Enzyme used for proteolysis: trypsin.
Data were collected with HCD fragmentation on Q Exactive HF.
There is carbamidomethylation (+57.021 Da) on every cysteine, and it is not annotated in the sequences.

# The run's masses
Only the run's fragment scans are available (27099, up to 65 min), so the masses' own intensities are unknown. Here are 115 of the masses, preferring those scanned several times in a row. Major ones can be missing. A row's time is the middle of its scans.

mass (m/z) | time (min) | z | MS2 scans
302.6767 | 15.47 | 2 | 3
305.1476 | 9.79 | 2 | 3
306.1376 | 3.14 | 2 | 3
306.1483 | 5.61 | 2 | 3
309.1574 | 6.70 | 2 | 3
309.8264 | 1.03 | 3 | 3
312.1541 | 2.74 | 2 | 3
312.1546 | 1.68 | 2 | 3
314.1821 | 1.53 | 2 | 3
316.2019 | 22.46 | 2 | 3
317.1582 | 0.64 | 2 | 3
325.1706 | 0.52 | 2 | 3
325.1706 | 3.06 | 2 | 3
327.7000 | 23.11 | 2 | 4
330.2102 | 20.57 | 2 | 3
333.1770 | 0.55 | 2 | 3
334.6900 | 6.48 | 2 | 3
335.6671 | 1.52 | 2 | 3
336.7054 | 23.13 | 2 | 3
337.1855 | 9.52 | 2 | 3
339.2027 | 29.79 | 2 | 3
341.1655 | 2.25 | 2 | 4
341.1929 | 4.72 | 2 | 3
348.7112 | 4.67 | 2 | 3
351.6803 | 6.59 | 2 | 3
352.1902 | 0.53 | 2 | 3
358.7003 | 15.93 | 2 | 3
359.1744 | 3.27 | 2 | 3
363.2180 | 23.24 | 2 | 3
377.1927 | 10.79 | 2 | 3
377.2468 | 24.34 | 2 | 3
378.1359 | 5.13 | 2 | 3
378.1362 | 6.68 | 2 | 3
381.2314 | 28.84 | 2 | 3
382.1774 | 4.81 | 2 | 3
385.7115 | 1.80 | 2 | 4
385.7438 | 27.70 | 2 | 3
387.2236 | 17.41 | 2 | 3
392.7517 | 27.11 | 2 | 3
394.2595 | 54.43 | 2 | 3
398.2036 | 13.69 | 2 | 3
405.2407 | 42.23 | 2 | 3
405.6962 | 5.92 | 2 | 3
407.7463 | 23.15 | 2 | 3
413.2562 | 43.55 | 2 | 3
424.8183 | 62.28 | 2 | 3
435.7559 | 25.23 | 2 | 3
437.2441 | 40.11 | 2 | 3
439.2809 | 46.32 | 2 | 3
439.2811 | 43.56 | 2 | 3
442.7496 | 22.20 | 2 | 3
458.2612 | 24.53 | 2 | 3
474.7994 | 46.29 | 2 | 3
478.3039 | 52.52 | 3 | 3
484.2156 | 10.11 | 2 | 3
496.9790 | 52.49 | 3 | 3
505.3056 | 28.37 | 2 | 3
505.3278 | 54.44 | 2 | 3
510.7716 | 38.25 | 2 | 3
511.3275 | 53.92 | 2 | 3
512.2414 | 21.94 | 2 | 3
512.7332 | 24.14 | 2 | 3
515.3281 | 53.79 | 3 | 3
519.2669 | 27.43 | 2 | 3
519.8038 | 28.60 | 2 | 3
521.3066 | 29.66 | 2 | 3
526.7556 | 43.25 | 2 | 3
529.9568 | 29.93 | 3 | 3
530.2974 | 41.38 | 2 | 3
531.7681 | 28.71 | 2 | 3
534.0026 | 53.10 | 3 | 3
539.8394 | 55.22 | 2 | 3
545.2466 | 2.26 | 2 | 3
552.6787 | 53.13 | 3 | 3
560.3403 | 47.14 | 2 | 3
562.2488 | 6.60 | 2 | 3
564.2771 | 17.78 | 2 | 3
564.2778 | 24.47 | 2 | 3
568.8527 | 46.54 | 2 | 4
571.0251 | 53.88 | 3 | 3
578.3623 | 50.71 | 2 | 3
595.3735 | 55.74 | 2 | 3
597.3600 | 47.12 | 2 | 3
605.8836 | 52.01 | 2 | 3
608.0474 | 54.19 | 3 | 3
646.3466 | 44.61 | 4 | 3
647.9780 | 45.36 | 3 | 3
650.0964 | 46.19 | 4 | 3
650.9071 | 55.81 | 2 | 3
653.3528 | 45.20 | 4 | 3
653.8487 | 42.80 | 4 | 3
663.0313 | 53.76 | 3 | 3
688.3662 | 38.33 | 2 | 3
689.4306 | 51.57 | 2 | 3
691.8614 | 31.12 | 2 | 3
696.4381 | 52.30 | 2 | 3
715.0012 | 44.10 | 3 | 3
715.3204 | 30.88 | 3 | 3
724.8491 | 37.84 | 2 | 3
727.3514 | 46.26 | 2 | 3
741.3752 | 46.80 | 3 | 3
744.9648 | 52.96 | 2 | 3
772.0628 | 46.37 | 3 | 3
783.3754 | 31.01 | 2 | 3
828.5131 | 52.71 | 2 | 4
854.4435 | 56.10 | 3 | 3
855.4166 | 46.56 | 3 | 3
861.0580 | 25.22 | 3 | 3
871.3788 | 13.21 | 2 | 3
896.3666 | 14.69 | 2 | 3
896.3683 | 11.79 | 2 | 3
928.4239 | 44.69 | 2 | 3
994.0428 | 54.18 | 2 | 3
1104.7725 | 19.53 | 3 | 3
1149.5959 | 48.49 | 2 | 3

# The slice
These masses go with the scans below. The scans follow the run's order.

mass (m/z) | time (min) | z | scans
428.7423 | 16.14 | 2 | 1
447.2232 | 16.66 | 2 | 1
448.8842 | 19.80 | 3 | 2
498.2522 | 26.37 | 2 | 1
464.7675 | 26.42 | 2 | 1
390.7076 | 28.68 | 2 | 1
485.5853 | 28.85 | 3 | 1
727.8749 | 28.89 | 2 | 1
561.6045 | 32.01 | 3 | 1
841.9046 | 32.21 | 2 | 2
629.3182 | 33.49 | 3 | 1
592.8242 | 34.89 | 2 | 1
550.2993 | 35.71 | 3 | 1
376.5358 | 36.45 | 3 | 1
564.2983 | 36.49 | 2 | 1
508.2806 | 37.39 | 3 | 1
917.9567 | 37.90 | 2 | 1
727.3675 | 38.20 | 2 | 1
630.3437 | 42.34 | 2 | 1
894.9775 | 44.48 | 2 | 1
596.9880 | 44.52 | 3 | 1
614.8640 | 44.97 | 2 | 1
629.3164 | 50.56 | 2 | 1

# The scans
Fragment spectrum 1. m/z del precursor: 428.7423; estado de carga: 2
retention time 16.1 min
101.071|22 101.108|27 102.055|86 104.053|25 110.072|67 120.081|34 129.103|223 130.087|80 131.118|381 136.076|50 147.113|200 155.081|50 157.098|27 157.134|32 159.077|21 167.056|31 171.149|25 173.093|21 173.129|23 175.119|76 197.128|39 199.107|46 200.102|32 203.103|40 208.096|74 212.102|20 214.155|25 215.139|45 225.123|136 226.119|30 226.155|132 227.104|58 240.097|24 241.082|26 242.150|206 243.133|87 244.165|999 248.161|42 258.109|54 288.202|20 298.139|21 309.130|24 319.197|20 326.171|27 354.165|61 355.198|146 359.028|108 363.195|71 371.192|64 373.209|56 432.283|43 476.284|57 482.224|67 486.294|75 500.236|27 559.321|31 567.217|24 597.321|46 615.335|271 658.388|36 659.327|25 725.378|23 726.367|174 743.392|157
Peaks accounted for: Imm-Q (101.07), Imm-K (101.11), Imm-E (102.06), y1-H2O (129.10), y1-NH3 (130.09), y1 (147.11), int EP-CO (199.11), a2 (214.16), int EL-CO (215.14), b2-NH3 (225.12), y2-H2O (226.16), int EP (227.10), int QE-H2O (240.10), b2 (242.15), int EL (243.13), y2 (244.17), int QE (258.11), b3-NH3 (354.17), y3-H2O (355.20), y6-H2O 2+ (363.20), b3 (371.19), y3 (373.21), y4 (486.29), int QELE (500.24), y5-H2O (597.32), y5 (615.34), y6-H2O (725.38), y6-NH3 (726.37), y6 (743.39)
Ranking:
  LQELEPK [0.99]

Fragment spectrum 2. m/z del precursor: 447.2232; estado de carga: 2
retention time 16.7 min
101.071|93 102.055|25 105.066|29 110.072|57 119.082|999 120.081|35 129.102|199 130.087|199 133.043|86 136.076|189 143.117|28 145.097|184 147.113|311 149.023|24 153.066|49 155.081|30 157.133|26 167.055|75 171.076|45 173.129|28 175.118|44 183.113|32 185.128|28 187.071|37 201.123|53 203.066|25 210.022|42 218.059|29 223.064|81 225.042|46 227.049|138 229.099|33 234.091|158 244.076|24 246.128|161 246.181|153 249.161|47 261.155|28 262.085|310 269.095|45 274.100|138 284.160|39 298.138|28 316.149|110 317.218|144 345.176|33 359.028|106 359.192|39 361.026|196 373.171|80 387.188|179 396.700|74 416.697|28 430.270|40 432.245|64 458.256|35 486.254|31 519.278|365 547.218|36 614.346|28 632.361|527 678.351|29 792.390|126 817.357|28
Peaks accounted for: y1-H2O (129.10), y1-NH3 (130.09), Imm-C(cam) (133.04), y1 (147.11), a2 (234.09), b2-H2O (244.08), y2 (246.18), b2 (262.09), int LSD-H2O (298.14), int LSD (316.15), y3 (317.22), int SDAV (373.17), int LSDA (387.19), y7 2+ (396.70), y4 (432.25), y5 (519.28), y6-H2O (614.35), y6 (632.36), y7 (792.39)
Ranking:
  TCLSDAVK [0.99]

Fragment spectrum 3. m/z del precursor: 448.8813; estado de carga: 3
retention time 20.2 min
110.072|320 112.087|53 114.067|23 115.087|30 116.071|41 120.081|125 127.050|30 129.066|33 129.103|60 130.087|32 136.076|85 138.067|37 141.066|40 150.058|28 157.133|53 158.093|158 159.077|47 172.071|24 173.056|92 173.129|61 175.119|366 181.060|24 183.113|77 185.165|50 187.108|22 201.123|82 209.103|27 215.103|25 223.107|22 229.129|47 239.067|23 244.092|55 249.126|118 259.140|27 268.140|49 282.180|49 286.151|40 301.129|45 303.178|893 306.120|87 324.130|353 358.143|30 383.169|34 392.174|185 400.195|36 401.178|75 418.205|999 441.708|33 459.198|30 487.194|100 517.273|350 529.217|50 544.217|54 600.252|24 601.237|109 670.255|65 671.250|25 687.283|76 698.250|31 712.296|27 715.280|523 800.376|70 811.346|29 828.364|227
Peaks accounted for: Imm-H (110.07), Imm-R-NH3 (112.09), int GA (129.07), Imm-Y (136.08), y1-NH3 (158.09), a2 (159.08), int GN (172.07), int DG (173.06), y1 (175.12), int VD-CO (187.11), int AH (209.10), int VD (215.10), y2-NH3 (229.13), int DGA (244.09), y5 2+ (259.14), y3-NH3 (286.15), int HY (301.13), y3 (303.18), b3-H2O (306.12), b3 (324.13), b7 2+ (358.14), y4-H2O (400.20), y4-NH3 (401.18), y4 (418.21), a4 (459.20), b4 (487.19), y5 (517.27), b5 (544.22), b6 (601.24), a7 (687.28), b7-NH3 (698.25), b7 (715.28), b8 (828.36)
Ranking:
  DAHYGGNLVDGAR [0.99]

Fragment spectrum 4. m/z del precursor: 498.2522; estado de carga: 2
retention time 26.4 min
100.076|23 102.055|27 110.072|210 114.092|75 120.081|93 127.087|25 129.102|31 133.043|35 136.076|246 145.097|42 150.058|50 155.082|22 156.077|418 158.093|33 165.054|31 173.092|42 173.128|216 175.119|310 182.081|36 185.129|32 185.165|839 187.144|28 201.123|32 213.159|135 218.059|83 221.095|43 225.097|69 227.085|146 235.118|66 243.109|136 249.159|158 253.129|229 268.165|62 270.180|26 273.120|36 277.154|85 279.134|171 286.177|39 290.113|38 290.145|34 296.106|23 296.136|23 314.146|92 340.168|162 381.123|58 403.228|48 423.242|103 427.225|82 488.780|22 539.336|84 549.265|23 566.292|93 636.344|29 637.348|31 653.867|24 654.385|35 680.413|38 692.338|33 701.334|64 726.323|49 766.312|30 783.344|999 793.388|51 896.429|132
Peaks accounted for: Imm-C(cam) (133.04), Imm-Y (136.08), y1-NH3 (158.09), y1 (175.12), a2 (185.17), b2 (213.16), int GC (218.06), int YL-CO (249.16), b3 (270.18), y2-NH3 (273.12), int YL (277.15), y2 (290.15), int GCY (381.12), y3 (403.23), y4-NH3 (549.27), y4 (566.29), y5 (726.32), y6-NH3 (766.31), y6 (783.34), y7 (896.43)
Ranking:
  VIGCYLDR [0.99]

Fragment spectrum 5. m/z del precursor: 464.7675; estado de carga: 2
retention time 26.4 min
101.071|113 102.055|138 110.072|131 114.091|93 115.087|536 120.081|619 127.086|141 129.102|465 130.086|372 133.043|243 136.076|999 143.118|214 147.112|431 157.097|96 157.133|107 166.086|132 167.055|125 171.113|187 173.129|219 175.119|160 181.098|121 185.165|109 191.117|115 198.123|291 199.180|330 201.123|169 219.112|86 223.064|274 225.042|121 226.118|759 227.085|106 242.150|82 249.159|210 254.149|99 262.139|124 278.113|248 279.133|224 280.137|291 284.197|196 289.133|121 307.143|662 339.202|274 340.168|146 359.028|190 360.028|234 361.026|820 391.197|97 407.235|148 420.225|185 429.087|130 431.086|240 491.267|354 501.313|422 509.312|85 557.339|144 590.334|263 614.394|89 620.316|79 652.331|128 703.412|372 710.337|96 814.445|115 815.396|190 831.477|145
Peaks accounted for: Imm-Q (101.07), y1-H2O (129.10), y1-NH3 (130.09), Imm-C(cam) (133.04), y1 (147.11), a2 (198.12), b2 (226.12), int LVA (284.20), y2-H2O (289.13), y2 (307.14), b3 (339.20), y3 (420.23), y4 (491.27), b5 (509.31), y5 (590.33), y6 (703.41), y7-NH3 (814.45), y7 (831.48)
Ranking:
  PQLVALCK [0.99]

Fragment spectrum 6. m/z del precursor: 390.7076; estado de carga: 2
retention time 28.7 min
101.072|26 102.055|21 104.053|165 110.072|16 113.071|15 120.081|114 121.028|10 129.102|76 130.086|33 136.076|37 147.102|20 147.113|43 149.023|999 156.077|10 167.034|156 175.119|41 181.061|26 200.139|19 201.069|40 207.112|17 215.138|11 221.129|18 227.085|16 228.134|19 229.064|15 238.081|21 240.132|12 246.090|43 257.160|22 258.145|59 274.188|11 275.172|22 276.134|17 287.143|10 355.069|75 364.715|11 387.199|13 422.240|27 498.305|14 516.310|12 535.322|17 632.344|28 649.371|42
Peaks accounted for: Imm-M (104.05), Imm-F (120.08), y1-H2O (129.10), y1-NH3 (130.09), y1 (147.11), y2-H2O (200.14), b2-NH3 (229.06), b2 (246.09), y3-H2O (257.16), y3-NH3 (258.15), y3 (275.17), int FGA (276.13), y4 (422.24), y5 (535.32), y6-NH3 (632.34), y6 (649.37)
Ranking:
  MNLFGAK [0.99]

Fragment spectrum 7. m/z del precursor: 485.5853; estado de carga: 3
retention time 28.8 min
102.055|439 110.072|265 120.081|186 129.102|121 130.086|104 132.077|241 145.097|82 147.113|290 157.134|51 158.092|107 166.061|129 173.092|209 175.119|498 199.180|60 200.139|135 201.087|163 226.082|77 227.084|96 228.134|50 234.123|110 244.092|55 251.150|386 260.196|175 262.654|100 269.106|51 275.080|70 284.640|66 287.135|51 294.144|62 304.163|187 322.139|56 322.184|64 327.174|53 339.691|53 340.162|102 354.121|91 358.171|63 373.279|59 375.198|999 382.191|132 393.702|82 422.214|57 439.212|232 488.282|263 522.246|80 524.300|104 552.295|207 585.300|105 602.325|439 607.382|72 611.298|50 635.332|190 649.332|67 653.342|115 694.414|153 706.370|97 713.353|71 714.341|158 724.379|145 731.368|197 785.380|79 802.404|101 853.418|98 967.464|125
Peaks accounted for: Imm-E (102.06), Imm-H (110.07), int TA-CO (145.10), y1-NH3 (158.09), int TA (173.09), y1 (175.12), int NI-CO (200.14), int AE (201.09), int EN-H2O (226.08), int NI (228.13), int EN (244.09), b2 (251.15), int HM (269.11), y2-NH3 (287.14), y2 (304.16), b6 2+ (327.17), y3-NH3 (358.17), y3 (375.20), b3 (382.19), b4 (439.21), y4 (488.28), a5 (524.30), b5 (552.30), y5-NH3 (585.30), y5 (602.33), b6-H2O (635.33), b6 (653.34), b7-H2O (706.37), y6-H2O (713.35), y6-NH3 (714.34), b7 (724.38), y6 (731.37), y7-NH3 (785.38), y7 (802.40), b8 (853.42), b9 (967.46)
Ranking:
  IHMGITAENIAER [0.99]

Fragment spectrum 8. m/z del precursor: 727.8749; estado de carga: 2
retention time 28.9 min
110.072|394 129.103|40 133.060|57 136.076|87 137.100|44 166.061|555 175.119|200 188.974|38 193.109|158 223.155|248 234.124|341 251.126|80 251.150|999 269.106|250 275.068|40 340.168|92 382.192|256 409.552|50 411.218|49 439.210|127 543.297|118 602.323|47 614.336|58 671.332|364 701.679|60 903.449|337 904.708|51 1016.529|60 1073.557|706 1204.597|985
The same neutral mass as scan 7, in a different charge state and at about the same time. The peaks in common include that scan's b2, b3, b4, y1 and y5.
Peaks accounted for: Imm-H (110.07), y1 (175.12), a2 (223.16), b2 (251.15), int HM (269.11), b3 (382.19), a4 (411.22), b4 (439.21), y5 (602.32), y12 2+ (671.33), y8 (903.45), y9 (1016.53), y10 (1073.56), y11 (1204.60)
Ranking:
  IHMGITAENIAER [0.99]

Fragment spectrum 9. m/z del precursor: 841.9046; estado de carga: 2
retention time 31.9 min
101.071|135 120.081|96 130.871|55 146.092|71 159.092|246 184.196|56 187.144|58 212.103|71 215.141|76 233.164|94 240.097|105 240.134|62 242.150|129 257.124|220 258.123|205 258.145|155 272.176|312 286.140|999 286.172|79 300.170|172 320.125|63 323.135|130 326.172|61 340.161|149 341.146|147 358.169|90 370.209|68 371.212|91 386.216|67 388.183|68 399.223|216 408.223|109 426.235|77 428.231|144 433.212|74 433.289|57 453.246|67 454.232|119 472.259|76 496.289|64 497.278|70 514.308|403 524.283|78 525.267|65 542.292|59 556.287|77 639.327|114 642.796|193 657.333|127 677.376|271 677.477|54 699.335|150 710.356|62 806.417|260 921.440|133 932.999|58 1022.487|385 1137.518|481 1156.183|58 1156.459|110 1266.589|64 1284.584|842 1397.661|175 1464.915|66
Peaks accounted for: Imm-F (120.08), int PN (212.10), a3 (258.15), b3 (286.14), b4 (399.22), y4-NH3 (497.28), y4 (514.31), y10 2+ (642.80), y5 (677.38), y11 2+ (699.34), y6 (806.42), y7 (921.44), y8 (1022.49), y9 (1137.52), y10 (1284.58), y11 (1397.66)
Ranking:
  GDIIFDTDEYPNRK [0.99]

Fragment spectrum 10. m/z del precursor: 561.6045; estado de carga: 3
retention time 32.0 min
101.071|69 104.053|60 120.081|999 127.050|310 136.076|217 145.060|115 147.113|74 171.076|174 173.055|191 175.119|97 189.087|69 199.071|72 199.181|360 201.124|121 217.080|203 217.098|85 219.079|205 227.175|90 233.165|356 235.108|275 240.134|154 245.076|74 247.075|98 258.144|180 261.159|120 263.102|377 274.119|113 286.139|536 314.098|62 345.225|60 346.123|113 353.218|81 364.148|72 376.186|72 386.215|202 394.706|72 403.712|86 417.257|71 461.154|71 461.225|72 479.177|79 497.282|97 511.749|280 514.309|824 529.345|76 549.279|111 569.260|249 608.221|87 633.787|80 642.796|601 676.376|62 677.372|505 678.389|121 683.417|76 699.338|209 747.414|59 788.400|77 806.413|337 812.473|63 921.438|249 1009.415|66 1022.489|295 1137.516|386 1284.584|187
Same neutral mass as scan 9, in a different charge state and at about the same time. Recurring here: scan 9's y5, y6, y7, y8, y9, y10, y10 2+ and y11 2+.
Peaks accounted for: Imm-F (120.08), Imm-Y (136.08), a2 (145.06), y1 (147.11), b2 (173.06), int DT-CO (189.09), int DT-H2O (199.07), int II-CO (199.18), int DT (217.08), int II (227.18), int IF-CO (233.17), int FD-CO (235.11), int DE (245.08), a3 (258.14), int IF (261.16), int FD (263.10), b3 (286.14), int TDE (346.12), int FDT (364.15), int IFD (376.19), y6-H2O 2+ (394.71), y6 2+ (403.71), y3 (417.26), int DTDE (461.15), y7 2+ (461.23), int FDTD (479.18), y4-NH3 (497.28), y8 2+ (511.75), y4 (514.31), y9 2+ (569.26), y10-H2O 2+ (633.79), y10 2+ (642.80), y5 (677.37), y11 2+ (699.34), y6-H2O (788.40), y6 (806.41), y7 (921.44), y8 (1022.49), y9 (1137.52), y10 (1284.58)
Ranking:
  GDIIFDTDEYPNRK [0.99]

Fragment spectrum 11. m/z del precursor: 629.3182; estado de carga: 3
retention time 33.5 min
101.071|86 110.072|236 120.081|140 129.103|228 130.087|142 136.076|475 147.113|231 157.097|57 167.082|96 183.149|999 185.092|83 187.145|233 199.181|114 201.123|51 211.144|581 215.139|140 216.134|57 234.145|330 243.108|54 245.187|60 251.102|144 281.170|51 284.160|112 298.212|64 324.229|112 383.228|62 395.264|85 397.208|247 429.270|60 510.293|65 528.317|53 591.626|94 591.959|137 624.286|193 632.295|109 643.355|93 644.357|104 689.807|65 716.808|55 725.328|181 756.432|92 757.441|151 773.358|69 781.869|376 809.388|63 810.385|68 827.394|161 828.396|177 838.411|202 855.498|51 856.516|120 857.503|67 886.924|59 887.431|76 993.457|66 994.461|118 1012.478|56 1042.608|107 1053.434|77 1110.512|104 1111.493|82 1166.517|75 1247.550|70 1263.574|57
Peaks accounted for: Imm-Q (101.07), Imm-H (110.07), y1-H2O (129.10), y1-NH3 (130.09), Imm-Y (136.08), y1 (147.11), a2 (183.15), b2 (211.14), y2-H2O (216.13), y2 (234.15), int NQ (243.11), int YS (251.10), int IIA (298.21), b3 (324.23), int PIIA (395.26), y3 (397.21), y4 (510.29), y15 3+ (591.63), y15 3+ M+1 (591.96), y10 2+ (624.29), y11 2+ (689.81), y12-NH3 2+ (716.81), y12 2+ (725.33), y13-NH3 2+ (773.36), y13 2+ (781.87), y14 2+ (838.41), y9 (1110.51)
Ranking:
  LPIIAMHNQNDEIYSK [0.99]

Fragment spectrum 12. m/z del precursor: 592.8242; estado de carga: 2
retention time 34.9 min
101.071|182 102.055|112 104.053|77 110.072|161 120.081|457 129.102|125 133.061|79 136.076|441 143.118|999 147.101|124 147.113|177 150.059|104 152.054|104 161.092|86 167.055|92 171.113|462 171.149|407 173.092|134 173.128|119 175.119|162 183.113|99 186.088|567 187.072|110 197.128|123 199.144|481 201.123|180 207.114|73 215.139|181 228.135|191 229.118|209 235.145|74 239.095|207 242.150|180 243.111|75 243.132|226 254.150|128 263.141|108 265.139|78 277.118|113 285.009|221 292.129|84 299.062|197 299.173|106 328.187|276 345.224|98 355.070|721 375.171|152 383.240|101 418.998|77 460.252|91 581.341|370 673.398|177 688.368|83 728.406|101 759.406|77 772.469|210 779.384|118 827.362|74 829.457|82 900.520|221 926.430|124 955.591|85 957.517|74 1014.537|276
Peaks accounted for: Imm-H (110.07), Imm-F (120.08), y1-H2O (129.10), a2 (143.12), y1 (147.11), b2 (171.11), int GGA (186.09), b3 (228.14), int IGGA (299.17), y3 (383.24), y5 (581.34), y6 (728.41), y7 (829.46), y9 (957.52), y10 (1014.54)
Ranking:
  GIGGATFPTHVK [0.99]

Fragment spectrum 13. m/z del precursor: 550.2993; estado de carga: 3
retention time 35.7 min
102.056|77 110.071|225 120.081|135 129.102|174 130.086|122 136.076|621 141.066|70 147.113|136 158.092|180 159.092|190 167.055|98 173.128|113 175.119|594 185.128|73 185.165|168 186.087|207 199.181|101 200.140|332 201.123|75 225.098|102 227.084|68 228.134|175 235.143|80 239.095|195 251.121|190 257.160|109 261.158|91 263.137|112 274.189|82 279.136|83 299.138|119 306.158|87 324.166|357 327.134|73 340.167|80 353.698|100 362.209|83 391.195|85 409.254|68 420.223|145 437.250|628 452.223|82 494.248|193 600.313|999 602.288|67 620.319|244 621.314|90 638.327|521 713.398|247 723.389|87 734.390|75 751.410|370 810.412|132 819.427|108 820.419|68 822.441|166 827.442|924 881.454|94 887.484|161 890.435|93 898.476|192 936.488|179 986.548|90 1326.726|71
Peaks accounted for: Imm-H (110.07), Imm-Y (136.08), y1-NH3 (158.09), int IS-CO (173.13), y1 (175.12), int IA (185.13), int AN (186.09), int NI-CO (200.14), int IS (201.12), int SH (225.10), int NI (228.13), int YV-CO (235.14), y2-NH3 (257.16), int YV (263.14), y2 (274.19), int YY-CO (299.14), b3-H2O (306.16), b3 (324.17), int YY (327.13), int NIY (391.20), a4 (409.25), y3-NH3 (420.22), b4 (437.25), int HISN (452.22), y4 (600.31), b6-H2O (620.32), b6 (638.33), y5 (713.40), b7-NH3 (734.39), b7 (751.41), y6-NH3 (810.41), b8 (822.44), y6 (827.44), y7-NH3 (881.45), y7 (898.48), b9 (936.49)
Ranking:
  VSHISNIANIYYVR [0.99]

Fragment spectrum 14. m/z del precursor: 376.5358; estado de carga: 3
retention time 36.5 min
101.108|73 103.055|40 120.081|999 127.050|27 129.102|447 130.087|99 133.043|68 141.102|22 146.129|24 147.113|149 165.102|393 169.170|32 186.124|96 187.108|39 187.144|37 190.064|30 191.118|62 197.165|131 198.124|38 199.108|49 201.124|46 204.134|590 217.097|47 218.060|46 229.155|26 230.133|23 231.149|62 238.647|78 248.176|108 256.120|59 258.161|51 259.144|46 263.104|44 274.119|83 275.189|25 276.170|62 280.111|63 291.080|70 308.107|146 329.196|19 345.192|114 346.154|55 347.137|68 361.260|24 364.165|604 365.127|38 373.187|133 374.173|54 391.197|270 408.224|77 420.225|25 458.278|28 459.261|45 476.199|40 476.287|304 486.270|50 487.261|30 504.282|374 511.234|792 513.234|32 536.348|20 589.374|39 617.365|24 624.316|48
Peaks accounted for: a1 (101.11), Imm-F (120.08), y1-H2O (129.10), y1-NH3 (130.09), Imm-C(cam) (133.04), y1 (147.11), y2-H2O (186.12), y2-NH3 (187.11), int CG-CO (190.06), y2 (204.13), int CG (218.06), a2 (248.18), y4 2+ (256.12), b2-H2O (258.16), b2-NH3 (259.14), int FD (263.10), b2 (276.17), int FC-CO (280.11), int FC (308.11), y3-H2O (346.15), y3-NH3 (347.14), y3 (364.17), int FCG (365.13), b3-H2O (373.19), b3-NH3 (374.17), b3 (391.20), a4 (476.29), b4-H2O (486.27), b4 (504.28), y4 (511.23), a5 (589.37), b5 (617.37), y5 (624.32)
Ranking:
  KFDIIFCGK [0.99]

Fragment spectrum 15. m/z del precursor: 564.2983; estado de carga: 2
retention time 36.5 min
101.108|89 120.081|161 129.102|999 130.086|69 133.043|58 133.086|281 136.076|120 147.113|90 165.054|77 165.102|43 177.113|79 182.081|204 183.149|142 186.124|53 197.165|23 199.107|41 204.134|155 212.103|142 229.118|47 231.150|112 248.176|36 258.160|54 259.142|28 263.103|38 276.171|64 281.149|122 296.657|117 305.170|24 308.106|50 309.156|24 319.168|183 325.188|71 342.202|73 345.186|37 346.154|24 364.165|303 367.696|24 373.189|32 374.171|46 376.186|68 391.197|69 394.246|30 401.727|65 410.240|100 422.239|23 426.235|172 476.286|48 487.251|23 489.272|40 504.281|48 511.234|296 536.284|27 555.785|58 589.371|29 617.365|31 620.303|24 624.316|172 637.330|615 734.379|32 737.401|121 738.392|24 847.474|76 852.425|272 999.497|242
The same neutral mass as scan 14, in a different charge state and at about the same time. Shared peaks include scan 14's b3, b4, b5, y1, y2, y3, y4 and y5.
Peaks accounted for: a1 (101.11), Imm-F (120.08), y1-H2O (129.10), y1-NH3 (130.09), Imm-C(cam) (133.04), y1 (147.11), y2-H2O (186.12), y2 (204.13), a2 (248.18), b2-H2O (258.16), b2-NH3 (259.14), b2 (276.17), int DII (342.20), y3-H2O (346.15), y3 (364.17), b3-H2O (373.19), b3-NH3 (374.17), int FDI (376.19), b3 (391.20), a4 (476.29), b4-NH3 (487.25), int FDII (489.27), b4 (504.28), y4 (511.23), p-NH3 2+ (555.79), a5 (589.37), b5 (617.37), y5 (624.32), y6 (737.40), y7 (852.43), y8 (999.50)
Ranking:
  KFDIIFCGK [0.99]

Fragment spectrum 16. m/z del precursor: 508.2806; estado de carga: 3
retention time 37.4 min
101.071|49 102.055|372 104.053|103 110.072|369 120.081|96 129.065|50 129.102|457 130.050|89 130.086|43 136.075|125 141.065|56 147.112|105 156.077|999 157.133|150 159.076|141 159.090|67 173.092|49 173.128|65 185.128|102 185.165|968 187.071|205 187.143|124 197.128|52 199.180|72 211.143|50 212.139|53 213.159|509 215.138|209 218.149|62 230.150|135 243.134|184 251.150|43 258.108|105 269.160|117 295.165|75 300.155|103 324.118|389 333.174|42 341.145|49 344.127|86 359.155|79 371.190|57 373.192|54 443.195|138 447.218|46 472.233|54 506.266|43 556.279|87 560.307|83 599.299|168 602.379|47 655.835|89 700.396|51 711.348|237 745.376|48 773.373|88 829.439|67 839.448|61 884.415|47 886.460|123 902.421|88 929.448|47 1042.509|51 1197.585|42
Peaks accounted for: Imm-M (104.05), Imm-H (110.07), y1 (156.08), int IA-CO (157.13), int AD-CO (159.08), int AT (173.09), int IA (185.13), a2 (185.17), int AD (187.07), int TK-H2O (212.14), b2 (213.16), int TK (230.15), y2-H2O (251.15), int ADA (258.11), y2 (269.16), int IAD (300.16), int PMD (344.13), int ADAT (359.16), int IADA (371.19), int PMDV (443.20), y9 2+ (506.27), int PMDVL (556.28), y11 2+ (599.30), y12 2+ (655.84), y6 (711.35), y7 (839.45), y11 (1197.59)
Ranking:
  IVIADATKPMDVLH [0.99]

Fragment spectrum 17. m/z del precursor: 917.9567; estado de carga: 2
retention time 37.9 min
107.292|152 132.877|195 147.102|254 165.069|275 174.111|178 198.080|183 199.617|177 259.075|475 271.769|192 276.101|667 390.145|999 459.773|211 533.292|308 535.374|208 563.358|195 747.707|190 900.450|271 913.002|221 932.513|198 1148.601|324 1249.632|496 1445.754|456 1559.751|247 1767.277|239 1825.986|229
Peaks accounted for: b2-NH3 (259.08), b2 (276.10), b3 (390.15), y5 (533.29), y12 (1148.60), y13 (1249.63), y15 (1445.75), b16 (1559.75)
Ranking:
  M(+15.99)QNPVTGSGGMLIGTVEK [0.90]

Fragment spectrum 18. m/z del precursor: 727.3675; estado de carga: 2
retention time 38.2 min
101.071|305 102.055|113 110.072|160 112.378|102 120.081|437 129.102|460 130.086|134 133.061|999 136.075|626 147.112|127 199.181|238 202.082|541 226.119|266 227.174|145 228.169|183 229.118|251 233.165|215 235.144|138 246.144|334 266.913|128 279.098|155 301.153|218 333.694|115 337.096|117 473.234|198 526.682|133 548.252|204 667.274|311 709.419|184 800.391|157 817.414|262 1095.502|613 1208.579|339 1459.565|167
Peaks accounted for: Imm-Q (101.07), y1 (133.06), Imm-Y (136.08), int LL-CO (199.18), b2 (202.08), int PQ (226.12), int LL (227.17), int VK (228.17), y2-NH3 (229.12), y2 (246.14), int YD (279.10), b3 (301.15), b9 2+ (548.25), int PQYYD (667.27), y6 (800.39), b7 (817.41), b9 (1095.50), b10 (1208.58)
Ranking:
  SNVKPQYYDLLN [0.99]

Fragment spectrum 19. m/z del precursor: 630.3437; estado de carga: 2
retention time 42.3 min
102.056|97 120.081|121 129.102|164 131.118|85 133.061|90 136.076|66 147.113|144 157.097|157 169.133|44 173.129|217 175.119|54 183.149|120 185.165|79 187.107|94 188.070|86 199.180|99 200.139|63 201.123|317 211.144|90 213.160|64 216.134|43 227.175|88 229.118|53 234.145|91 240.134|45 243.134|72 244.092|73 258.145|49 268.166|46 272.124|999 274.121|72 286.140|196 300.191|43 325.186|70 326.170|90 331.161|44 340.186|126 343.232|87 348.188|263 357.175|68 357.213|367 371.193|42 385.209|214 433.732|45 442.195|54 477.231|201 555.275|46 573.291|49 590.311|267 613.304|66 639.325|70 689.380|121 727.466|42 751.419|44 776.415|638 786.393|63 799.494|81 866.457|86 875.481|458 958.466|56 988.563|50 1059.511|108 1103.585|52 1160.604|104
Peaks accounted for: Imm-E (102.06), a2 (129.10), y1 (147.11), b2 (157.10), int IV-CO (185.17), int VS (187.11), int DI-CO (201.12), int IV (213.16), y2-H2O (216.13), int DI (229.12), y2 (234.15), int IE (243.13), int EN (244.09), b3 (272.12), int GDI (286.14), int IVS (300.19), y3-NH3 (331.16), y3 (348.19), int IEN (357.18), a4 (357.21), b4 (385.21), y4 (477.23), y5-NH3 (573.29), y5 (590.31), y6 (689.38), y7 (776.42), y8 (875.48), y9 (988.56), y10 (1103.59), y11 (1160.60)
Ranking:
  VGDIVSVIENSK [0.99]

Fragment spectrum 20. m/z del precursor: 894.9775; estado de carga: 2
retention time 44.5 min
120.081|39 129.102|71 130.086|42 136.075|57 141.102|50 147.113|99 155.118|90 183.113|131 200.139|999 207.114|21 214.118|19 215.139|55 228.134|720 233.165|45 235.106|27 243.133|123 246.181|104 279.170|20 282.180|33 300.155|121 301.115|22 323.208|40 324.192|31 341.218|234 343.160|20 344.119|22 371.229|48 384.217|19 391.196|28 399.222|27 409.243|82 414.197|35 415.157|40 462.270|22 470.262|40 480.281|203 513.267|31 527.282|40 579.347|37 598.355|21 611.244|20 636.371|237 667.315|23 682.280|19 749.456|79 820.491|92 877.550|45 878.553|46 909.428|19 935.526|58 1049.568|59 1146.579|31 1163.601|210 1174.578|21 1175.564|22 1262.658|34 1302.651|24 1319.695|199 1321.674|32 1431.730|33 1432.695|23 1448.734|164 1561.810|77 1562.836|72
Peaks accounted for: y1-H2O (129.10), y1-NH3 (130.09), Imm-Y (136.08), y1 (147.11), a2 (200.14), int AY-CO (207.11), int VN (214.12), int LE-CO (215.14), b2 (228.13), int AY (235.11), int LE (243.13), y2 (246.18), int LEG (300.16), int NDA (301.12), b3-H2O (323.21), b3-NH3 (324.19), b3 (341.22), int NND (344.12), int GVAY (391.20), int LEGV (399.22), y3 (409.24), int NDAI (414.20), int NNDA (415.16), y4-H2O (462.27), b4 (470.26), y4 (480.28), b5 (527.28), y5 (579.35), y6 (636.37), y7 (749.46), y8 (820.49), y9 (935.53), y10 (1049.57), y11-NH3 (1146.58), y11 (1163.60), y13 (1319.70), y14 (1448.73), y15 (1561.81)
Ranking:
  NILEGVNNDAIGVAYVK [0.99]

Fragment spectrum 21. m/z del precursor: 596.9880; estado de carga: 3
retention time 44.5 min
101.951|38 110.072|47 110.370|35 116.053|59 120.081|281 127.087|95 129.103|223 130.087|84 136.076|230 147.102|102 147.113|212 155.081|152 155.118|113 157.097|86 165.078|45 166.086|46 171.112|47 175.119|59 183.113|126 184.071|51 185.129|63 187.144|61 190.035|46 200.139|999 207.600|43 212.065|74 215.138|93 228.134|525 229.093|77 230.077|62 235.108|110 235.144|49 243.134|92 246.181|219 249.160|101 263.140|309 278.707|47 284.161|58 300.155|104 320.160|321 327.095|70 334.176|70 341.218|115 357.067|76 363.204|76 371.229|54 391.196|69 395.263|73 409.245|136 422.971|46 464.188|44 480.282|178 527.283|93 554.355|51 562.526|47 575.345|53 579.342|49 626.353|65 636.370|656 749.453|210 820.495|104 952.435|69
The same neutral mass as scan 20, at another charge and at about the same time. Recurring here: that scan's b5, y1, y2, y3, y4, y6, y7 and y8.
Peaks accounted for: y1-H2O (129.10), y1-NH3 (130.09), Imm-Y (136.08), y1 (147.11), int GV (157.10), int IG (171.11), int AI (185.13), a2 (200.14), int LE-CO (215.14), b2 (228.13), int NN (229.09), int ND (230.08), int AY (235.11), int YV-CO (235.14), int LE (243.13), y2 (246.18), int YV (263.14), int LEG (300.16), int VAY (334.18), b3 (341.22), int GVAY (391.20), y3 (409.25), y4 (480.28), b5 (527.28), b6 (626.35), y6 (636.37), y7 (749.45), y8 (820.50), b9-NH3 (952.44)
Ranking:
  NILEGVNNDAIGVAYVK [0.99]

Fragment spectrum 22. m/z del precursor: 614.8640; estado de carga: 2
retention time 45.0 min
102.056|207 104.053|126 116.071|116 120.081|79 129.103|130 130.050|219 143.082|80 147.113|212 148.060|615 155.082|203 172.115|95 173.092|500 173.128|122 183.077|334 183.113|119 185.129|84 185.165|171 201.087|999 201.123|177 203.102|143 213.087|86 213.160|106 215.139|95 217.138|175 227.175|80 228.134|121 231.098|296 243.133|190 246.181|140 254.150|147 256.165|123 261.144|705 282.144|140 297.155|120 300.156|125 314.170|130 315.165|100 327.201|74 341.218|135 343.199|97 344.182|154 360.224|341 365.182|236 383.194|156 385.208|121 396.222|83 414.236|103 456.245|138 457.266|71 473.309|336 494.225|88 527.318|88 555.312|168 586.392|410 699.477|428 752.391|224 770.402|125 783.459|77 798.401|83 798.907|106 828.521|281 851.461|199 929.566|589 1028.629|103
Peaks accounted for: a1 (102.06), y1-H2O (129.10), y1 (147.11), a2 (173.09), int VT-CO (173.13), b2-H2O (183.08), int VT-H2O (183.11), b2 (201.09), int VT (201.12), int TE-CO (203.10), int TE-H2O (213.09), int EI-CO (215.14), int II (227.18), int LN (228.13), int TE (231.10), int EI (243.13), y2 (246.18), b3-H2O (282.14), b3 (300.16), int LNV (327.20), int ILN (341.22), y3-NH3 (343.20), int TEI (344.18), y3 (360.22), b4-H2O (383.19), int TEII (457.27), y4 (473.31), y5 (586.39), y6 (699.48), y7 (828.52), y8 (929.57), y9 (1028.63)
Ranking:
  EAVTEIILNVK [0.90]

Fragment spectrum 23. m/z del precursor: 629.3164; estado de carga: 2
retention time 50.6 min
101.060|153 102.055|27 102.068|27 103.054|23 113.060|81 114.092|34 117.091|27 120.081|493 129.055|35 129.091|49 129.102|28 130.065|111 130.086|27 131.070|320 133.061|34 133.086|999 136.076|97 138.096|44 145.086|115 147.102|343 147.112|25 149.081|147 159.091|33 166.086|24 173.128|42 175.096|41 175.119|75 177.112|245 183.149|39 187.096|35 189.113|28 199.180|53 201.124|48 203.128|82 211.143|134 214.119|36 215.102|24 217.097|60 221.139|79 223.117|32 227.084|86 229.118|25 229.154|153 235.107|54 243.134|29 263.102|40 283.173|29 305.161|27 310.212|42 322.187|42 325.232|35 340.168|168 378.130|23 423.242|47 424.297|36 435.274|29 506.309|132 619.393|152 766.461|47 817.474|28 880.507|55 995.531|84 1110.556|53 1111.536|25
Peaks accounted for: Imm-F (120.08), y1 (175.12), a2 (235.11), b2 (263.10), y2-NH3 (305.16), y2 (322.19), b3 (378.13), y3 (435.27), y4 (506.31), y5 (619.39), y6 (766.46), y7 (880.51), y8 (995.53), y9 (1110.56)
Ranking:
  FDDNFIALFR [0.99]

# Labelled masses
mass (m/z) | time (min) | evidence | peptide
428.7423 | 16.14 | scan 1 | LQELEPK
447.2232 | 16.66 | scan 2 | TCLSDAVK
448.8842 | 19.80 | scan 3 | DAHYGGNLVDGAR
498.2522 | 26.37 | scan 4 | VIGCYLDR
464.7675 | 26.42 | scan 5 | PQLVALCK
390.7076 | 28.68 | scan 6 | MNLFGAK
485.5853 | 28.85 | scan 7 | IHMGITAENIAER
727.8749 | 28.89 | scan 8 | IHMGITAENIAER
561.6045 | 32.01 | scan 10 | GDIIFDTDEYPNRK
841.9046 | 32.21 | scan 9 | GDIIFDTDEYPNRK
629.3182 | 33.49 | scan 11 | LPIIAMHNQNDEIYSK
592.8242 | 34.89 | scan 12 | GIGGATFPTHVK
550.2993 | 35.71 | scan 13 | VSHISNIANIYYVR
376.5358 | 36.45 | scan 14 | KFDIIFCGK
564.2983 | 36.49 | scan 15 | KFDIIFCGK
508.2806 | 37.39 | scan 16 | IVIADATKPMDVLH
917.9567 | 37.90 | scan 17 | M(+15.99)QNPVTGSGGMLIGTVEK
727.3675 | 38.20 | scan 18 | SNVKPQYYDLLN
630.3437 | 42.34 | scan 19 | VGDIVSVIENSK
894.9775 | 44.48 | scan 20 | NILEGVNNDAIGVAYVK
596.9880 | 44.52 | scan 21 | NILEGVNNDAIGVAYVK
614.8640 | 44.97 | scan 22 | EAVTEIILNVK
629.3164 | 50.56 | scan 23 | FDDNFIALFR